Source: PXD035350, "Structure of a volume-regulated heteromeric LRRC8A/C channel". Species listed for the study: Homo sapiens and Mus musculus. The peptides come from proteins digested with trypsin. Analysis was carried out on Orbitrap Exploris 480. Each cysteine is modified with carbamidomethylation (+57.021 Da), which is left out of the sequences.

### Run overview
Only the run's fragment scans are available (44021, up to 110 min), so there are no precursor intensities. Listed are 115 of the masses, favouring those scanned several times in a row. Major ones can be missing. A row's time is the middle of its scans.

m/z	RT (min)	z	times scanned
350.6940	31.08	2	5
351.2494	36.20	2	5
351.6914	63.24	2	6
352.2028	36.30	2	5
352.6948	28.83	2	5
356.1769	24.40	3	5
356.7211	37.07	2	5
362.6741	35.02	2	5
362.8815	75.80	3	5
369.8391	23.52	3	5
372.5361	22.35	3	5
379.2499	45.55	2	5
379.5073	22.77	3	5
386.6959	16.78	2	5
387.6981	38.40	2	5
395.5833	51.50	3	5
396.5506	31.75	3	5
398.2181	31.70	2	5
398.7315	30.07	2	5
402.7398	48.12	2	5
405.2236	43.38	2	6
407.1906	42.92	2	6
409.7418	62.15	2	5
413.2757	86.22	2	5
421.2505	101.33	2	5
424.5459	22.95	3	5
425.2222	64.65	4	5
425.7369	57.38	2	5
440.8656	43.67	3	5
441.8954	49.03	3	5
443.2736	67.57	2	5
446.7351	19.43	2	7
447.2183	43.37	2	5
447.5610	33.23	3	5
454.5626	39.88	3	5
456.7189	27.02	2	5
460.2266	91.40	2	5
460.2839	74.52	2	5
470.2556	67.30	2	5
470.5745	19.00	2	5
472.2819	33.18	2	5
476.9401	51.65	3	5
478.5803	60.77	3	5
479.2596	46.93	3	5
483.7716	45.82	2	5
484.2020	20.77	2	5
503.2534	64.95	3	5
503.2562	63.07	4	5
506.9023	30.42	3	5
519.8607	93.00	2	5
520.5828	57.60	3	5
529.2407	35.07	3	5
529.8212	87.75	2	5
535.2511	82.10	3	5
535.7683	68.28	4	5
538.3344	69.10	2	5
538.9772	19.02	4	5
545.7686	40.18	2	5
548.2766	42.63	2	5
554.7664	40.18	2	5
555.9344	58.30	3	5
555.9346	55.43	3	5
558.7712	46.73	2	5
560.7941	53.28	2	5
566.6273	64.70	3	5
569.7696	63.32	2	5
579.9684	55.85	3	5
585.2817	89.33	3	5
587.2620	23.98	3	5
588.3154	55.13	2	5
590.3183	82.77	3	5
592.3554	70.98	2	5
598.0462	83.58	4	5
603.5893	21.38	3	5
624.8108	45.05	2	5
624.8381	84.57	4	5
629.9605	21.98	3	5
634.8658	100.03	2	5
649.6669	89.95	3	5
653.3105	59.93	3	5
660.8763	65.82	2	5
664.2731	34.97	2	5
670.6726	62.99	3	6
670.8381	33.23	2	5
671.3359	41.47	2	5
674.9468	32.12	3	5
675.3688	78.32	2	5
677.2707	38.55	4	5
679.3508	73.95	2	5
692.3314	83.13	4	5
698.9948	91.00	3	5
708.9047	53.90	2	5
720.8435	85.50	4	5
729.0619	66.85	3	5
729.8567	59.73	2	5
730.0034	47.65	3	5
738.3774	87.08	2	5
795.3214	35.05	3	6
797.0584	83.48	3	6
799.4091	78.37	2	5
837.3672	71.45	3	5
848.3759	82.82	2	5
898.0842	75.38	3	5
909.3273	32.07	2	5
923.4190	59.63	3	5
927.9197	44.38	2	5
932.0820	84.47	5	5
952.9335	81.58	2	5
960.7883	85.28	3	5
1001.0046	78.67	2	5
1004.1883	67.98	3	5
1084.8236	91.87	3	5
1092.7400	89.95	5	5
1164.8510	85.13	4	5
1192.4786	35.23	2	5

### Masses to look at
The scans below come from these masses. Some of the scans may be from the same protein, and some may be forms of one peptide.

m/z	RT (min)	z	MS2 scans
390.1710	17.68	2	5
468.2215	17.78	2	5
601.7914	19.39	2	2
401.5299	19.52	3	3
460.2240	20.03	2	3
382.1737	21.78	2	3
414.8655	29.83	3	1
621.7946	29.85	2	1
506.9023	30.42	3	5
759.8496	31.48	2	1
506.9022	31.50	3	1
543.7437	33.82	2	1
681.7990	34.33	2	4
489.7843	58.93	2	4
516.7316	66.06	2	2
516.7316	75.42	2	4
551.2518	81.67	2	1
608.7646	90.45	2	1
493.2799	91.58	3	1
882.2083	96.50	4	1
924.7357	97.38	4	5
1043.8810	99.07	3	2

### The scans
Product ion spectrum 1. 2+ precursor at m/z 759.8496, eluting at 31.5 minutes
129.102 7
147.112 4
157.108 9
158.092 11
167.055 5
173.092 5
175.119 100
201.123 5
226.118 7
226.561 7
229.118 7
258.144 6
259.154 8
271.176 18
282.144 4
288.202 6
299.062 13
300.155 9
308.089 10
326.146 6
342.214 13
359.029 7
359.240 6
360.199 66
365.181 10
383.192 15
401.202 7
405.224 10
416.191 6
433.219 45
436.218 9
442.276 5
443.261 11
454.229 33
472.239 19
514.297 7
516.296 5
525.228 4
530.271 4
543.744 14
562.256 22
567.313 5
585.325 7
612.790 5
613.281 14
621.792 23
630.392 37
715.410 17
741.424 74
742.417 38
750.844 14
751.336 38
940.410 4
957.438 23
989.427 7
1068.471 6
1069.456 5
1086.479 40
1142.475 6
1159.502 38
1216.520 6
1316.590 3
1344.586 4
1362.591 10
Ranked matches:
- RFEPPQSDSDGQR, 99%
Matched peaks: 175.119 is y1; 360.199 is y3; 562.256 is y5; 989.427 is y9; 1086.479 is y10; 543.744 is y10^2; 1362.591 is y12; 433.219 is b3; 530.271 is b4; 957.438 is b8; 1159.502 is b10; 1216.520 is b11; 1344.586 is b12; 157.108 is y1-18; 158.092 is y1-17; 1068.471 is y10-18; 1069.456 is y10-17; 416.191 is b3-17; 940.410 is b8-17; 1142.475 is b10-17; 405.224 is a3; 1316.590 is a12; 750.844 is precursor-18^2; 751.336 is precursor-17^2; 226.118 is internal PQ; 525.228 is internal PPQSD

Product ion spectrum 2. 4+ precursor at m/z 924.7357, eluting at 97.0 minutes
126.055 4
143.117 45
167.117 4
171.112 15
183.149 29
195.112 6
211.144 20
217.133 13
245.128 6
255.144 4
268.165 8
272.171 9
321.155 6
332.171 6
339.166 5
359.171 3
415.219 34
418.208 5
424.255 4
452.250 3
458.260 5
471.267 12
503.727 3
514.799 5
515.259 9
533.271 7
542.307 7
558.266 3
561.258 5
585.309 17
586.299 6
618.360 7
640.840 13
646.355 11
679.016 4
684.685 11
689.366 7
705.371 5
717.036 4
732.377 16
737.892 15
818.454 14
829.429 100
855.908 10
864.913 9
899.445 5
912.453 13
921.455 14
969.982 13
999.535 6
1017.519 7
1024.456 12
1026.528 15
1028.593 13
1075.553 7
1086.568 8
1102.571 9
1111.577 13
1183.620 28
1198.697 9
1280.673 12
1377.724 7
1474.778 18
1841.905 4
Ranked matches:
- AVPIPPHPIYIPPSMMEHTLPPPPSGLPFNAQPR, 90%
Matched peaks: 272.171 is y2; 471.267 is y4; 585.309 is y5; 732.377 is y6; 829.429 is y7; 415.219 is y7^2; 999.535 is y9; 1086.568 is y10; 1183.620 is y11; 1280.673 is y12; 640.840 is y12^2; 1377.724 is y13; 689.366 is y13^2; 1474.778 is y14; 737.892 is y14^2; 171.112 is b2; 268.165 is b3; 1198.697 is b11; 1111.577 is b20^2; 255.144 is y2-17; 1102.571 is b20-18^2; 143.117 is a2; 167.117 is internal PP-28; 183.149 is internal PI-28; 195.112 is internal PP; 211.144 is internal PI; 217.133 is internal PF-28; 245.128 is internal PF; 332.171 is internal PPH; 339.166 is internal PPSG; 359.171 is internal PFN; 452.250 is internal PPSGL; 533.271 is internal PPPPSG; 542.307 is internal PIPPH; 558.266 is internal PFNAQ; 705.371 is internal PPHPIY

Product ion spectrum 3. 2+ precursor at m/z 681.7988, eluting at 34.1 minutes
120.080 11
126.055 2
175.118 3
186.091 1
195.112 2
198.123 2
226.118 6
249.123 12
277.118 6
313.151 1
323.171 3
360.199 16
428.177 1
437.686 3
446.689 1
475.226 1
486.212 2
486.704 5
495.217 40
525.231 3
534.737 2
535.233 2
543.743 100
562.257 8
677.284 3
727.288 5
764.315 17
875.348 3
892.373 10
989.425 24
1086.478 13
Against scan 1, this peptide measures about 156.10 Da lighter. Shared peaks include scan 1's y1, y3, y5, y9, y10 and y10^2. Moved by the same mass: that scan's b3 to 277.118 (b2 here).
Ranked matches:
- FEPPQSDSDGQR, 99%
Matched peaks: 175.118 is y1; 360.199 is y3; 475.226 is y4; 562.257 is y5; 677.284 is y6; 764.315 is y7; 892.373 is y8; 446.689 is y8^2; 989.425 is y9; 495.217 is y9^2; 1086.478 is y10; 543.743 is y10^2; 277.118 is b2; 875.348 is y8-17; 437.686 is y8-18^2; 486.212 is y9-18^2; 486.704 is y9-17^2; 534.737 is y10-18^2; 535.233 is y10-17^2; 249.123 is a2; 195.112 is internal PP; 198.123 is internal PQ-28; 226.118 is internal PQ; 313.151 is internal PQS; 323.171 is internal PPQ; 428.177 is internal PQSD; 525.231 is internal PPQSD; 120.080 is imm(F)

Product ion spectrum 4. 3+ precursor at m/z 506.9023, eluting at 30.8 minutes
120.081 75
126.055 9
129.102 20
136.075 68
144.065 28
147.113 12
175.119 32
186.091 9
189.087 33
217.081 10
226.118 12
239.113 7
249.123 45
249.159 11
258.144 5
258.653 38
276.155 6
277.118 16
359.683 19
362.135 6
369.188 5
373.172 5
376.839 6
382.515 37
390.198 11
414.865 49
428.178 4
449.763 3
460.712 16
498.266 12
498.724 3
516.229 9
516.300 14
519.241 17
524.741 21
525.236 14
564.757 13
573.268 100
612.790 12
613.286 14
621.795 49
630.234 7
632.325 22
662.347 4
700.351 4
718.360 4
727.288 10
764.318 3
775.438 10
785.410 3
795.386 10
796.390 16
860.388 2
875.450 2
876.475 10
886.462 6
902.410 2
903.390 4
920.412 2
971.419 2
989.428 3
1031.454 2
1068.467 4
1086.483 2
Compared with scan 3, the neutral mass is about 156.10 Da heavier. Recurring here: that scan's b2 and y1. Moved by the same mass, divided by the ion's charge: scan 3's y3 to 516.300 (y4 here), y5 to 718.360 (y6 here), y7 to 920.412 (y8 here), y8^2 to 524.741 (y9^2 here), y9^2 to 573.268 (y10^2 here).
Ranked matches:
- FEPPQSDSDGQRR, 99%
Matched peaks: 175.119 is y1; 516.300 is y4; 258.653 is y4^2; 718.360 is y6; 359.683 is y6^2; 920.412 is y8; 460.712 is y8^2; 524.741 is y9^2; 573.268 is y10^2; 382.515 is y10^3; 621.795 is y11^2; 414.865 is y11^3; 277.118 is b2; 700.351 is y6-18; 902.410 is y8-18; 903.390 is y8-17; 1031.454 is y9-17; 516.229 is y9-17^2; 564.757 is y10-17^2; 612.790 is y11-18^2; 613.286 is y11-17^2; 249.123 is a2; 226.118 is internal PQ; 428.178 is internal PQSD; 630.234 is internal PQSDSD; 120.081 is imm(F)
Likely also present: DTYIENEK/2 at m/z 506.23, with 147.113 is y1; 217.081 is b2; 276.155 is y2; 390.198 is y3; 519.241 is y4; 632.325 is y5; 795.386 is y6

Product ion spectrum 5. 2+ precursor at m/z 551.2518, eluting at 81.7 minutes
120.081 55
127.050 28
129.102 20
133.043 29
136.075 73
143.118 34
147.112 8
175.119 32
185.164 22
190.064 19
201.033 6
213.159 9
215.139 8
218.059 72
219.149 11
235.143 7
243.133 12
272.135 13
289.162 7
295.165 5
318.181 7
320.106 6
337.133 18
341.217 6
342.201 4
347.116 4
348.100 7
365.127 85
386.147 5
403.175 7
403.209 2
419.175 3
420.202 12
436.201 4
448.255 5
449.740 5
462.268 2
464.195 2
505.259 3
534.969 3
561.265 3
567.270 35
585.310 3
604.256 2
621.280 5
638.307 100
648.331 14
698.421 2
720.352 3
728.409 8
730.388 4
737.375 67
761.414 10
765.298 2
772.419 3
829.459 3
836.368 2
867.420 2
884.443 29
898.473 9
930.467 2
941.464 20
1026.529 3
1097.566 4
Ranked matches:
- CGFVAFMNR, 99%
Matched peaks: 175.119 is y1; 289.162 is y2; 420.202 is y3; 567.270 is y4; 638.307 is y5; 737.375 is y6; 884.443 is y7; 941.464 is y8; 218.059 is b2; 365.127 is b3; 464.195 is b4; 272.135 is y2-17; 403.175 is y3-17; 621.280 is y5-17; 720.352 is y6-17; 867.420 is y7-17; 347.116 is b3-18; 133.043 is a1; 190.064 is a2; 337.133 is a3; 436.201 is a4; 318.181 is internal FVA; 120.081 is imm(F)

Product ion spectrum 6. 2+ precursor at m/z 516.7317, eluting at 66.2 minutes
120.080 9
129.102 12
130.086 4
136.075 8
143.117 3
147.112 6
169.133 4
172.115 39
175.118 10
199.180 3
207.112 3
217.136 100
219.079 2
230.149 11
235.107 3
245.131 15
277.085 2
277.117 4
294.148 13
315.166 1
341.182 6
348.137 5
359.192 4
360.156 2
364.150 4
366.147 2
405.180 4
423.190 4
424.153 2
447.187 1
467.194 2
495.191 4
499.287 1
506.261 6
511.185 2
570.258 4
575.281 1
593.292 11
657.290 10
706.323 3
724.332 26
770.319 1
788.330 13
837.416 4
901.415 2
Ranked matches:
- MIMSFEM[+15.9949]K, 99%
Matched peaks: 147.112 is y1; 294.148 is y2; 423.190 is y3; 570.258 is y4; 657.290 is y5; 788.330 is y6; 901.415 is y7; 245.131 is b2; 129.102 is y1-18; 130.086 is y1-17; 230.149 is y2-64; 277.117 is y2-17; 359.192 is y3-64; 405.180 is y3-18; 506.261 is y4-64; 593.292 is y5-64; 724.332 is y6-64; 770.319 is y6-18; 837.416 is y7-64; 217.136 is a2; 207.112 is internal SF-28; 219.079 is internal MS; 235.107 is internal SF; 277.085 is internal EM[+15.9949]; 348.137 is internal MSF-18; 364.150 is internal SFE; 366.147 is internal MSF; 424.153 is internal FEM[+15.9949]; 495.191 is internal MSFE; 511.185 is internal SFEM[+15.9949]; 120.080 is imm(F)

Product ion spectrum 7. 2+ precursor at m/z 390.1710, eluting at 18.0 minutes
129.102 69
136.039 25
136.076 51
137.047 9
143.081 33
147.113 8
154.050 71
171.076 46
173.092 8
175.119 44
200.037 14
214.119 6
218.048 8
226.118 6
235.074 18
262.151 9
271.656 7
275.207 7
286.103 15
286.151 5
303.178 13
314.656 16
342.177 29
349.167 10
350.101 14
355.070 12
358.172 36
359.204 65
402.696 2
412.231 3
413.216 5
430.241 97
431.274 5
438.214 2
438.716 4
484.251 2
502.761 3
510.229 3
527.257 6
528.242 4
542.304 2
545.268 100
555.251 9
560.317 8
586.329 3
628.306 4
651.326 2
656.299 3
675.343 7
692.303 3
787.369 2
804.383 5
Ranked matches:
- SM[+15.9949]DAPSR, 99%
Matched peaks: 175.119 is y1; 262.151 is y2; 359.204 is y3; 430.241 is y4; 545.268 is y5; 692.303 is y6; 235.074 is b2; 350.101 is b3; 342.177 is y3-17; 412.231 is y4-18; 413.216 is y4-17; 527.257 is y5-18; 528.242 is y5-17; 628.306 is y6-64; 171.076 is b2-64; 286.103 is b3-64; 358.172 is precursor-64^2

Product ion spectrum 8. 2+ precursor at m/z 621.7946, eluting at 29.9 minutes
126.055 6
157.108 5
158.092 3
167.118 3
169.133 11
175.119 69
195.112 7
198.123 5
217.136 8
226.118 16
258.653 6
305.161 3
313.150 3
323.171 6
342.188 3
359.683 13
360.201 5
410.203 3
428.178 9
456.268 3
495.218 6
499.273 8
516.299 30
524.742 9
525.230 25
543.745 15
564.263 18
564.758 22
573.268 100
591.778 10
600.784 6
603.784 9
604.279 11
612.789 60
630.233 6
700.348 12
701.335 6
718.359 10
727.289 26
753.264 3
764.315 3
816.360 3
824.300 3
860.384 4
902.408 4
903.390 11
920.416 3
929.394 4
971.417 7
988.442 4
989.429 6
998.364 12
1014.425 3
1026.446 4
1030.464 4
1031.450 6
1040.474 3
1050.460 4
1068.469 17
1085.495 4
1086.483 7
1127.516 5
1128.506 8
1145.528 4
Against scan 4, this peptide measures about 276.11 Da lighter. Recurring here: that scan's y1, y4, y6, y6^2, y8, y9^2 and y10^2.
Ranked matches:
- PPQSDSDGQRR, 99%
Matched peaks: 175.119 is y1; 516.299 is y4; 718.359 is y6; 359.683 is y6^2; 920.416 is y8; 524.742 is y9^2; 1145.528 is y10; 573.268 is y10^2; 195.112 is b2; 323.171 is b3; 410.203 is b4; 525.230 is b5; 727.289 is b7; 1068.469 is b10; 157.108 is y1-18; 158.092 is y1-17; 499.273 is y4-17; 700.348 is y6-18; 701.335 is y6-17; 816.360 is y7-17; 902.408 is y8-18; 903.390 is y8-17; 1030.464 is y9-18; 1031.450 is y9-17; 1127.516 is y10-18; 1128.506 is y10-17; 564.263 is y10-18^2; 564.758 is y10-17^2; 305.161 is b3-18; 1050.460 is b10-18; 167.118 is a2; 1040.474 is a10; 612.789 is precursor-18^2; 198.123 is internal PQ-28; 226.118 is internal PQ; 313.150 is internal PQS; 342.188 is internal GQR; 428.178 is internal PQSD; 630.233 is internal PQSDSD

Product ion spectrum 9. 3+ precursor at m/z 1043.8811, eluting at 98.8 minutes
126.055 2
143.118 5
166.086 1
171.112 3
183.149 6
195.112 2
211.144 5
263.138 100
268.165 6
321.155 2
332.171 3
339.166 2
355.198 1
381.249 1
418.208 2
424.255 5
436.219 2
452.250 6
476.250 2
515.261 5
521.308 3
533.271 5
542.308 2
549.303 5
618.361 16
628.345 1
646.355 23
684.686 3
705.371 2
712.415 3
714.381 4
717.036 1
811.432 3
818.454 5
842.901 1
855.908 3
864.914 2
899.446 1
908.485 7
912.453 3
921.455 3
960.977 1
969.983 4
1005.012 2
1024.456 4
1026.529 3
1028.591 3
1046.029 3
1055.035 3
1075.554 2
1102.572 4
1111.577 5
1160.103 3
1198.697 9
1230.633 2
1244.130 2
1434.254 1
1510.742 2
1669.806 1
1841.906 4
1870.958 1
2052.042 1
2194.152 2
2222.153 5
Compared with scan 2, the neutral mass is about 566.29 Da lighter. Recurring here: that scan's b2, b3, b11 and b20^2. Shifted by that mass: that scan's y6 to 166.086 (y1 here), y7 to 263.138 (y2 here), y12 to 714.381 (y7 here), y13 to 811.432 (y8 here), y14 to 908.485 (y9 here).
Ranked matches:
- AVPIPPHPIYIPPSMMEHTLPPPPSGLPF, 90%
Matched peaks: 166.086 is y1; 263.138 is y2; 714.381 is y7; 811.432 is y8; 908.485 is y9; 171.112 is b2; 268.165 is b3; 381.249 is b4; 712.415 is b7; 1198.697 is b11; 1870.958 is b17; 1055.035 is b19^2; 2222.153 is b20; 1111.577 is b20^2; 1160.103 is b21^2; 1434.254 is b27^2; 1046.029 is b19-18^2; 1102.572 is b20-18^2; 143.118 is a2; 2194.152 is a20; 183.149 is internal PI-28; 195.112 is internal PP; 211.144 is internal PI; 332.171 is internal PPH; 339.166 is internal PPSG; 355.198 is internal PSGL; 436.219 is internal PPPSG; 452.250 is internal PPSGL; 476.250 is internal PPPPS; 533.271 is internal PPPPSG; 542.308 is internal PIPPH; 549.303 is internal PPPSGL; 705.371 is internal PPHPIY

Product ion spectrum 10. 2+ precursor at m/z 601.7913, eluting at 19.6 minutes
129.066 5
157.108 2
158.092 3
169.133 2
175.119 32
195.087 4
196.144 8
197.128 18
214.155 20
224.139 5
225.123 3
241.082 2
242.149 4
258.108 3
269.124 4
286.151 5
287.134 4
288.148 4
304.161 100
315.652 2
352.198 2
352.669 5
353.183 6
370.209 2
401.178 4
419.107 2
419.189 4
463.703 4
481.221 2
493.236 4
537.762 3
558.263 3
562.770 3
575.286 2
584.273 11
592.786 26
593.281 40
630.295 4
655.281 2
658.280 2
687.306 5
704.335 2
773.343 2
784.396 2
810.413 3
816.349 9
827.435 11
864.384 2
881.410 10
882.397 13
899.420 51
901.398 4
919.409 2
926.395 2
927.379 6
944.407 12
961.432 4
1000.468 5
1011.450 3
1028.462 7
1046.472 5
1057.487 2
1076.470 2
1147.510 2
Ranked matches:
- QIQEERDER, 99%
Matched peaks: 175.119 is y1; 304.161 is y2; 419.189 is y3; 575.286 is y4; 288.148 is y4^2; 704.335 is y5; 352.669 is y5^2; 961.432 is y7; 481.221 is y7^2; 537.762 is y8^2; 242.149 is b2; 370.209 is b3; 784.396 is b6; 899.420 is b7; 1028.462 is b8; 157.108 is y1-18; 158.092 is y1-17; 286.151 is y2-18; 287.134 is y2-17; 401.178 is y3-18; 558.263 is y4-17; 687.306 is y5-17; 816.349 is y6-17; 944.407 is y7-17; 1057.487 is y8-17; 224.139 is b2-18; 225.123 is b2-17; 352.198 is b3-18; 353.183 is b3-17; 881.410 is b7-18; 882.397 is b7-17; 214.155 is a2; 1000.468 is a8; 592.786 is precursor-18^2; 593.281 is precursor-17^2; 258.108 is internal QE

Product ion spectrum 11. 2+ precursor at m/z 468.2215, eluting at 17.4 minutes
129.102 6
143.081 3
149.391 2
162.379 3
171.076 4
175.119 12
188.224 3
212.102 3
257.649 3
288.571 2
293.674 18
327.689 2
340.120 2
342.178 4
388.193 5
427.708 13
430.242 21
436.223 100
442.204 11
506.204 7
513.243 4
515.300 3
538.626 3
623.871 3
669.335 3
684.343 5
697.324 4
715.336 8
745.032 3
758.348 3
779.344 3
Compared with scan 7, the neutral mass is about 156.10 Da heavier. Recurring here: scan 7's y1 and y4. Shifted by that mass: scan 7's b3 to 506.204 (b4 here).
Ranked matches:
- RSM[+15.9949]DAPSR, 90%
Matched peaks: 175.119 is y1; 430.242 is y4; 779.344 is y7; 506.204 is b4; 342.178 is y3-17; 715.336 is y7-64; 442.204 is b4-64; 513.243 is b5-64; 697.324 is b7-64; 436.223 is precursor-64^2

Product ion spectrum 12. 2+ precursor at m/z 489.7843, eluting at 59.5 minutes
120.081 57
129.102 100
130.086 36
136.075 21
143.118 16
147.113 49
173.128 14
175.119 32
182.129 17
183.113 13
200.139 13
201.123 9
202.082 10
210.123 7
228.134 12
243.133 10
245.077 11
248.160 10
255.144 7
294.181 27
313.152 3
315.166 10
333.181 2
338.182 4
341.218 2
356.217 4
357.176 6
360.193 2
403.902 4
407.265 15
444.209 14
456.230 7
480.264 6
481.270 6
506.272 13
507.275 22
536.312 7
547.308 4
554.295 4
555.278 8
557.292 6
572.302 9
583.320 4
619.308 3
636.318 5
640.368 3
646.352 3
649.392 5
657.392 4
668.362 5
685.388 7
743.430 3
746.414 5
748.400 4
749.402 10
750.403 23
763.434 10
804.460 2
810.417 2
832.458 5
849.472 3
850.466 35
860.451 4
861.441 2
Ranked matches:
- KSNLELFK, 99%
Matched peaks: 147.113 is y1; 294.181 is y2; 407.265 is y3; 536.312 is y4; 649.392 is y5; 763.434 is y6; 850.466 is y7; 572.302 is b5; 685.388 is b6; 832.458 is b7; 129.102 is y1-18; 130.086 is y1-17; 746.414 is y6-17; 313.152 is b3-17; 554.295 is b5-18; 555.278 is b5-17; 668.362 is b6-17; 657.392 is a6; 804.460 is a7; 481.270 is precursor-17^2; 315.166 is internal SNL; 356.217 is internal LEL; 357.176 is internal NLE; 444.209 is internal SNLE; 120.081 is imm(F)

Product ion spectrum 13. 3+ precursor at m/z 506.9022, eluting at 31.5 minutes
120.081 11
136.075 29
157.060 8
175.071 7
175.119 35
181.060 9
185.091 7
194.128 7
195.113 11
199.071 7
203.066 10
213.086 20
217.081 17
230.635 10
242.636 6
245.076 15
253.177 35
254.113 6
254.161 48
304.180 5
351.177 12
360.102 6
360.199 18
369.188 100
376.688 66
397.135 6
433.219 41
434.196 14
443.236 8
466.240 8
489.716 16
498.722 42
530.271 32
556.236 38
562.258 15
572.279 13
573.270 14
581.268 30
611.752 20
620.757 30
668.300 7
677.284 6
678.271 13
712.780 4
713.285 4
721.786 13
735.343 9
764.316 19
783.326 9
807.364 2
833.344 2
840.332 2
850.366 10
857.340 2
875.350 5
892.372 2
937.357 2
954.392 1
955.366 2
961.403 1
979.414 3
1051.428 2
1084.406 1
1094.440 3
Same neutral mass as scan 1, at another charge and at about the same time. Shared peaks include that scan's b3, b4, y1, y3 and y5.
Ranked matches:
- RFEPPQSDSDGQR, 99%
Matched peaks: 175.119 is y1; 360.199 is y3; 562.258 is y5; 677.284 is y6; 764.316 is y7; 892.372 is y8; 304.180 is b2; 433.219 is b3; 530.271 is b4; 875.350 is y8-17; 369.188 is b6-18^2; 120.081 is imm(F)

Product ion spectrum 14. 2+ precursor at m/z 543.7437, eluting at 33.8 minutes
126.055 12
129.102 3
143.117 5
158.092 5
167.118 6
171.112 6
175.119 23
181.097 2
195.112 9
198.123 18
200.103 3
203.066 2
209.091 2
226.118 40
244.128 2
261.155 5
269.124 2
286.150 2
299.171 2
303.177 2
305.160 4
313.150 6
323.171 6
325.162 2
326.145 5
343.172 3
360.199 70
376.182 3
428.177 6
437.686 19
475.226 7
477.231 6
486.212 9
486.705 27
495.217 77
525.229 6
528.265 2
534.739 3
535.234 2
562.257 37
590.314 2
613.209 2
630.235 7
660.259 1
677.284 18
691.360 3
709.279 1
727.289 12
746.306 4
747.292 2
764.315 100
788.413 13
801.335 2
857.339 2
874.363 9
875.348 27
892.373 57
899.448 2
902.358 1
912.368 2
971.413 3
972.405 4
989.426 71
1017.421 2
Against scan 8, the neutral mass is about 156.10 Da lighter. Shared peaks include that scan's b2, b3, b5, b7 and y1. Moved by the same mass: that scan's b10 to 912.368 (b9 here), y4 to 360.199 (y3 here), y6 to 562.257 (y5 here), y8 to 764.315 (y7 here), y10 to 989.426 (y9 here).
Ranked matches:
- PPQSDSDGQR, 99%
Matched peaks: 175.119 is y1; 303.177 is y2; 360.199 is y3; 475.226 is y4; 562.257 is y5; 677.284 is y6; 764.315 is y7; 892.373 is y8; 989.426 is y9; 495.217 is y9^2; 195.112 is b2; 323.171 is b3; 525.229 is b5; 727.289 is b7; 912.368 is b9; 158.092 is y1-17; 286.150 is y2-17; 343.172 is y3-17; 660.259 is y6-17; 746.306 is y7-18; 747.292 is y7-17; 874.363 is y8-18; 875.348 is y8-17; 437.686 is y8-18^2; 971.413 is y9-18; 972.405 is y9-17; 486.212 is y9-18^2; 486.705 is y9-17^2; 305.160 is b3-18; 709.279 is b7-18; 167.118 is a2; 534.739 is precursor-18^2; 535.234 is precursor-17^2; 198.123 is internal PQ-28; 203.066 is internal SD; 226.118 is internal PQ; 313.150 is internal PQS; 428.177 is internal PQSD; 630.235 is internal PQSDSD

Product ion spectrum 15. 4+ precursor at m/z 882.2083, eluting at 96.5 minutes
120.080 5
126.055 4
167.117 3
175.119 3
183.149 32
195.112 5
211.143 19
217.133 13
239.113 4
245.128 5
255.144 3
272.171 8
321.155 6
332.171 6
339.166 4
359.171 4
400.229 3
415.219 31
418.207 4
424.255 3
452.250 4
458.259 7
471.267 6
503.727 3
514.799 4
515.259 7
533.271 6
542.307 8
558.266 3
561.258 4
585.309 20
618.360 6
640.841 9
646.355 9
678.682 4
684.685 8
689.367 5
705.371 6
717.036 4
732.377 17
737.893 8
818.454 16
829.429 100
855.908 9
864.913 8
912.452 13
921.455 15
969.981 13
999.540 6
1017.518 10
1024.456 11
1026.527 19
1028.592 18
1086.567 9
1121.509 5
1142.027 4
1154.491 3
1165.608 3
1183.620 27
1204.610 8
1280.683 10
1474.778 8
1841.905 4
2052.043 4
Relative to scan 2, the neutral mass is about 170.11 Da lighter. The peaks in common include scan 2's y9, y10, y11, y12, y12^2, y13^2, y14 and y14^2. Moved by the same mass, divided by the ion's charge: scan 2's b11 to 1028.592 (b9 here), b20^2 to 1026.527 (b18^2 here).
Ranked matches:
- PIPPHPIYIPPSMMEHTLPPPPSGLPFNAQPR, 99%
Matched peaks: 175.119 is y1; 272.171 is y2; 400.229 is y3; 471.267 is y4; 585.309 is y5; 732.377 is y6; 829.429 is y7; 415.219 is y7^2; 999.540 is y9; 1086.567 is y10; 1183.620 is y11; 1280.683 is y12; 640.841 is y12^2; 689.367 is y13^2; 1474.778 is y14; 737.893 is y14^2; 211.143 is b2; 542.307 is b5; 458.259 is b8^2; 1028.592 is b9; 514.799 is b9^2; 969.981 is b17^2; 2052.043 is b18; 1026.527 is b18^2; 684.685 is b18^3; 717.036 is b19^3; 255.144 is y2-17; 1165.608 is y11-18; 1017.518 is b18-18^2; 183.149 is a2; 167.117 is internal PP-28; 195.112 is internal PP; 217.133 is internal PF-28; 239.113 is internal HT; 245.128 is internal PF; 332.171 is internal PPH; 339.166 is internal PPSG; 359.171 is internal PFN; 452.250 is internal PPSGL; 533.271 is internal PPPPSG; 558.266 is internal PFNAQ; 705.371 is internal PPHPIY; 120.080 is imm(F)

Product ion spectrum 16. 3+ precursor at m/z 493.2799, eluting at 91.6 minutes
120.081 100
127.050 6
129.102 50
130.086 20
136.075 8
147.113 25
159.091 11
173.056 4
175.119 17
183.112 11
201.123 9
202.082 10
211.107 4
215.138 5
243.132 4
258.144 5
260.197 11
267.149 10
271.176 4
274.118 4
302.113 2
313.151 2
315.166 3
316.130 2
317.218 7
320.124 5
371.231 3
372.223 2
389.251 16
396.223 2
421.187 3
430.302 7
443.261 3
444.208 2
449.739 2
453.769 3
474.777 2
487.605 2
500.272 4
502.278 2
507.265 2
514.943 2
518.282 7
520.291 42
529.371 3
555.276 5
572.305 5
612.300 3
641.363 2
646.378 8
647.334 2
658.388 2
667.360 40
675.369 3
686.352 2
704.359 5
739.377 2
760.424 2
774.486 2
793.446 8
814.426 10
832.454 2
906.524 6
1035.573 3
Against scan 12, the neutral mass is about 499.26 Da heavier. Shared peaks include that scan's b5, b7 and y1. Shifted by that mass: that scan's y2 to 793.446 (y6 here), y3 to 906.524 (y7 here), y4 to 1035.573 (y8 here).
Ranked matches:
- KSNLELFKEELK, 99%
Matched peaks: 147.113 is y1; 260.197 is y2; 518.282 is y4; 646.378 is y5; 793.446 is y6; 906.524 is y7; 453.769 is y7^2; 1035.573 is y8; 675.369 is y11^2; 443.261 is b4; 572.305 is b5; 832.454 is b7; 129.102 is y1-18; 130.086 is y1-17; 371.231 is y3-18; 500.272 is y4-18; 313.151 is b3-17; 555.276 is b5-17; 487.605 is precursor-17^3; 315.166 is internal SNL; 444.208 is internal SNLE; 120.081 is imm(F)
Likely also present: GDFFMTLR/2 at m/z 493.74, with 173.056 is b2; 175.119 is y1; 320.124 is b3; 389.251 is y3; 520.291 is y4; 667.360 is y5; 814.426 is y6

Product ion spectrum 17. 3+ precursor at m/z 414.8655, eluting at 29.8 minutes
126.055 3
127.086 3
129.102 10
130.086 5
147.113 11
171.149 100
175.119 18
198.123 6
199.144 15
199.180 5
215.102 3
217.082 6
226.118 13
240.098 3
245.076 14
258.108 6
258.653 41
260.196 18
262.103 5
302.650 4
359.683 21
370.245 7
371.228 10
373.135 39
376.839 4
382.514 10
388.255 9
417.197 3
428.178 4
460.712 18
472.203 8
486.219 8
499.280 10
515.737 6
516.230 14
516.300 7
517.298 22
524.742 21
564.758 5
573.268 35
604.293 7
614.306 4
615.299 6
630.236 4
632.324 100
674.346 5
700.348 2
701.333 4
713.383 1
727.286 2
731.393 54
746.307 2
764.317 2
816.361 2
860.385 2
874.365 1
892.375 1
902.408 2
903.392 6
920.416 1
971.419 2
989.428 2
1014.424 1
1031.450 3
The same neutral mass as scan 8, at another charge and at about the same time. Shared peaks include scan 8's b7, y1, y4, y6^2, y8, y9^2 and y10^2.
Ranked matches:
- PPQSDSDGQRR, 99%
Matched peaks: 175.119 is y1; 516.300 is y4; 258.653 is y4^2; 359.683 is y6^2; 417.197 is y7^2; 920.416 is y8; 460.712 is y8^2; 524.742 is y9^2; 573.268 is y10^2; 382.514 is y10^3; 727.286 is b7; 614.306 is y5-17; 700.348 is y6-18; 701.333 is y6-17; 816.361 is y7-17; 902.408 is y8-18; 903.392 is y8-17; 1031.450 is y9-17; 515.737 is y9-18^2; 516.230 is y9-17^2; 564.758 is y10-17^2; 428.178 is internal PQSD; 630.236 is internal PQSDSD

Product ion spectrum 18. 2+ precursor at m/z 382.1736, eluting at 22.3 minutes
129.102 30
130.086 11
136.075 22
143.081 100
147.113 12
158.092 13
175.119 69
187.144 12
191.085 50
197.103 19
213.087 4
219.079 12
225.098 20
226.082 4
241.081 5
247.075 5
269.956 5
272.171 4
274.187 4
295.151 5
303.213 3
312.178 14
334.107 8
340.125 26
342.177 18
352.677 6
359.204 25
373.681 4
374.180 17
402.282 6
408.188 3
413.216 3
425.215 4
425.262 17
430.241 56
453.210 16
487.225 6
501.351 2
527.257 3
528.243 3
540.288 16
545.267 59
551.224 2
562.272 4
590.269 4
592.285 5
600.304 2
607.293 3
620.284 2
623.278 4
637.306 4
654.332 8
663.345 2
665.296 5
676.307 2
Relative to scan 7, this peptide measures about 15.99 Da lighter. Shared peaks include scan 7's y1, y3, y4 and y5. Shifted by that mass: scan 7's b2 to 219.079, b3 to 334.107, y6 to 676.307.
Ranked matches:
- SMDAPSR, 99%
Matched peaks: 175.119 is y1; 359.204 is y3; 430.241 is y4; 545.267 is y5; 676.307 is y6; 219.079 is b2; 334.107 is b3; 158.092 is y1-17; 342.177 is y3-17; 413.216 is y4-17; 527.257 is y5-18; 528.243 is y5-17; 191.085 is a2; 247.075 is internal MD

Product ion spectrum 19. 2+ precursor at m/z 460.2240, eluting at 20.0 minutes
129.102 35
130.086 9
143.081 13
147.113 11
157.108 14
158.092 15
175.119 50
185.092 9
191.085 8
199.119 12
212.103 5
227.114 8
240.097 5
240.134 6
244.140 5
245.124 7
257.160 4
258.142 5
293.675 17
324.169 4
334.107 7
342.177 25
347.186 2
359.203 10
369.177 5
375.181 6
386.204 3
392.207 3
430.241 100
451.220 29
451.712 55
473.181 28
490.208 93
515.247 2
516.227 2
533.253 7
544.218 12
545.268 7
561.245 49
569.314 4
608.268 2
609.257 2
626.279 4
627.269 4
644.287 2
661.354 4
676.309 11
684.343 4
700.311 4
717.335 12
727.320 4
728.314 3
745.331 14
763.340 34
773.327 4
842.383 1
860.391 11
Relative to scan 11, this peptide measures about 16.00 Da lighter. The peaks in common include scan 11's y1 and y4. Shifted by that mass: scan 11's b4 to 490.208, y7 to 763.340.
Ranked matches:
- RSMDAPSR, 99%
Matched peaks: 175.119 is y1; 359.203 is y3; 430.241 is y4; 545.268 is y5; 676.309 is y6; 763.340 is y7; 244.140 is b2; 375.181 is b3; 490.208 is b4; 561.245 is b5; 745.331 is b7; 157.108 is y1-18; 158.092 is y1-17; 245.124 is y2-17; 342.177 is y3-17; 227.114 is b2-17; 473.181 is b4-17; 544.218 is b5-17; 727.320 is b7-18; 347.186 is a3; 533.253 is a5; 717.335 is a7; 451.220 is precursor-18^2; 451.712 is precursor-17^2; 185.092 is internal PS; 334.107 is internal SMD

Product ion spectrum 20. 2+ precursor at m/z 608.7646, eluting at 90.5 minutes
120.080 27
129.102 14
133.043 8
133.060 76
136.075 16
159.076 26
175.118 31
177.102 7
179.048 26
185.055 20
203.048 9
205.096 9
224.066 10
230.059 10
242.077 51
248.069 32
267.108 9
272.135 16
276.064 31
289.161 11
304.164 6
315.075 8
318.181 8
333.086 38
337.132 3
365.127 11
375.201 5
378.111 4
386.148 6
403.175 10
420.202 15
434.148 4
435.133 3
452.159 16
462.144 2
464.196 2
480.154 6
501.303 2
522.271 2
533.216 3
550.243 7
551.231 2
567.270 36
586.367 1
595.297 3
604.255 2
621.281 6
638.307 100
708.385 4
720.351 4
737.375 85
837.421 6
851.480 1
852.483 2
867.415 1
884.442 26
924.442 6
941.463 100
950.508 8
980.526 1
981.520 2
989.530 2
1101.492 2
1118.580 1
Relative to scan 5, the neutral mass is about 115.03 Da heavier. The peaks in common include scan 5's y1, y2, y3, y4, y5, y6, y7 and y8. Moved by the same mass: that scan's b2 to 333.086 (b3 here), b3 to 480.154 (b4 here).
Ranked matches:
- N[+0.9840]CGFVAFMNR, 99%
Matched peaks: 175.118 is y1; 289.161 is y2; 420.202 is y3; 567.270 is y4; 638.307 is y5; 737.375 is y6; 884.442 is y7; 941.463 is y8; 1101.492 is y9; 276.064 is b2; 333.086 is b3; 480.154 is b4; 272.135 is y2-17; 403.175 is y3-17; 550.243 is y4-17; 621.281 is y5-17; 720.351 is y6-17; 867.415 is y7-17; 924.442 is y8-17; 315.075 is b3-18; 462.144 is b4-18; 248.069 is a2; 452.159 is a4; 177.102 is internal GF-28; 205.096 is internal GF; 304.164 is internal GFV; 318.181 is internal FVA; 365.127 is internal CGF; 375.201 is internal GFVA; 464.196 is internal CGFV; 120.080 is imm(F); 133.043 is imm(C(cam))

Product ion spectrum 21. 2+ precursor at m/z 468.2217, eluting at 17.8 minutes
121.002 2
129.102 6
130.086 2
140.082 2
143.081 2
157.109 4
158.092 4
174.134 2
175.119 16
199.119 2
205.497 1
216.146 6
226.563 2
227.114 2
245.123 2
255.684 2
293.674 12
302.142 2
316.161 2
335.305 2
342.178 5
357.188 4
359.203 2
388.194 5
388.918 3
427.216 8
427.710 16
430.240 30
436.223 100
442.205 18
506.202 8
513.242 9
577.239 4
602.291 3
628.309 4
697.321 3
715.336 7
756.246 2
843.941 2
Same precursor as scan 11 and at about the same time. The peaks in common include that scan's b4, y1 and y4.
Ranked matches:
- RSM[+15.9949]DAPSR, 90%
Matched peaks: 175.119 is y1; 359.203 is y3; 430.240 is y4; 506.202 is b4; 577.239 is b5; 157.109 is y1-18; 158.092 is y1-17; 245.123 is y2-17; 342.178 is y3-17; 628.309 is y6-64; 715.336 is y7-64; 227.114 is b2-17; 442.205 is b4-64; 513.242 is b5-64; 697.321 is b7-64; 216.146 is a2; 436.223 is precursor-64^2

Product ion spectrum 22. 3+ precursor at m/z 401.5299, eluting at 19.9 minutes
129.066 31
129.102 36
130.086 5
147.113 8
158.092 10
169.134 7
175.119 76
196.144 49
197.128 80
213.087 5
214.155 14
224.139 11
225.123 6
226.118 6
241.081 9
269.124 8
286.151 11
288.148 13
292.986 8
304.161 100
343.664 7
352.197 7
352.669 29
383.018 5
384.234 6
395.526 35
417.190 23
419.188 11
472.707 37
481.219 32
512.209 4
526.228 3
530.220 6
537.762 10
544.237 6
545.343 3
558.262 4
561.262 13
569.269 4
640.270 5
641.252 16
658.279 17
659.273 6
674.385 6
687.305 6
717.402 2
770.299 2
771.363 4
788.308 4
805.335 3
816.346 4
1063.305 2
The same neutral mass as scan 10, in a different charge state and at about the same time. The peaks in common include that scan's y1, y2, y3, y4^2, y5^2, y7^2 and y8^2.
Ranked matches:
- QIQEERDER, 99%
Matched peaks: 175.119 is y1; 304.161 is y2; 419.188 is y3; 288.148 is y4^2; 352.669 is y5^2; 417.190 is y6^2; 481.219 is y7^2; 537.762 is y8^2; 158.092 is y1-17; 286.151 is y2-18; 558.262 is y4-17; 687.305 is y5-17; 343.664 is y5-18^2; 816.346 is y6-17; 472.707 is y7-17^2; 224.139 is b2-18; 225.123 is b2-17; 352.197 is b3-18; 214.155 is a2; 395.526 is precursor-18^3; 530.220 is internal EERD

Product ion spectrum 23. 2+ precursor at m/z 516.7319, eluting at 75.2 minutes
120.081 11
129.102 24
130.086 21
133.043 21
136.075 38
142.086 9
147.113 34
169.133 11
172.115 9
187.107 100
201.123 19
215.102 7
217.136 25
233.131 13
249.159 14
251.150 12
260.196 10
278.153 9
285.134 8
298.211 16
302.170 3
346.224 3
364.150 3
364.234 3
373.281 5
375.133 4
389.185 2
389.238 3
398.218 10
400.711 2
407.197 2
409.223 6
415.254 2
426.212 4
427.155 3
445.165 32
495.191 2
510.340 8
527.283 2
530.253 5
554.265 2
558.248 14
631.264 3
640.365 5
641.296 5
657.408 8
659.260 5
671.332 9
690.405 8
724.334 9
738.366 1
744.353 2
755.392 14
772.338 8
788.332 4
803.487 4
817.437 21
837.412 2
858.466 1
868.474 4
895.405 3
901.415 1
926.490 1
The same precursor as scan 6, but 9 min later. A modification may sit on another residue here, which would move the fragments between the two sites. The peaks in common include scan 6's y1, y6 and y7.
Ranked matches:
- MIM[+15.9949]SFEMK, 95%
Matched peaks: 147.113 is y1; 278.153 is y2; 407.197 is y3; 554.265 is y4; 641.296 is y5; 788.332 is y6; 901.415 is y7; 129.102 is y1-18; 130.086 is y1-17; 389.185 is y3-18; 724.334 is y6-64; 837.412 is y7-64; 217.136 is a2; 120.081 is imm(F)
Likely also present: DVCFHLLK/2 at m/z 516.27, with 215.102 is b2; 260.196 is y2; 373.281 is y3; 375.133 is b3; 510.340 is y4; 657.408 is y5; 659.260 is b5; 772.338 is b6; 817.437 is y6

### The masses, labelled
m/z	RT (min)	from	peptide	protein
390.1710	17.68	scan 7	SM[+15.9949]DAPSR	U2SURP
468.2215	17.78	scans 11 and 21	RSM[+15.9949]DAPSR	U2SURP
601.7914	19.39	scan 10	QIQEERDER	U2SURP
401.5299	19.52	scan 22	QIQEERDER	U2SURP
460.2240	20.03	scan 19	RSMDAPSR	U2SURP
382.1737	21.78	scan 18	SMDAPSR	U2SURP
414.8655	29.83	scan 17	PPQSDSDGQRR	U2SURP
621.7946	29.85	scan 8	PPQSDSDGQRR	U2SURP
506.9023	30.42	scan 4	FEPPQSDSDGQRR	U2SURP
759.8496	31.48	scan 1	RFEPPQSDSDGQR	U2SURP
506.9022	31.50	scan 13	RFEPPQSDSDGQR	U2SURP
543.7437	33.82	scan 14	PPQSDSDGQR	U2SURP
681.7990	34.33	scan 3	FEPPQSDSDGQR	U2SURP
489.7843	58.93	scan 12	KSNLELFK	U2SURP
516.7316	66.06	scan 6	MIMSFEM[+15.9949]K	U2SURP
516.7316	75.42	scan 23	MIM[+15.9949]SFEMK	U2SURP
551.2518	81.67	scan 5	CGFVAFMNR	U2SURP
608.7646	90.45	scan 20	N[+0.9840]CGFVAFMNR	U2SURP
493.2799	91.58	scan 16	KSNLELFKEELK	U2SURP
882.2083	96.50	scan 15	PIPPHPIYIPPSMMEHTLPPPPSGLPFNAQPR	U2SURP
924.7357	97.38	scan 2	AVPIPPHPIYIPPSMMEHTLPPPPSGLPFNAQPR	U2SURP
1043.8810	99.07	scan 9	AVPIPPHPIYIPPSMMEHTLPPPPSGLPF	U2SURP

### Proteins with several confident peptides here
- Scans 1, 2, 3, 4, 5, 6, 7, 8, 9, 10, 11, 12, 13, 14, 15, 16, 17, 18, 19, 20, 21, 22 and 23: 16 peptides of U2 snRNP-associated SURP motif-containing protein (U2SURP, O15042). These scans cover residues 201-221, 230-250, 319-328, 342-349 and 355-388 of its 1029 residues.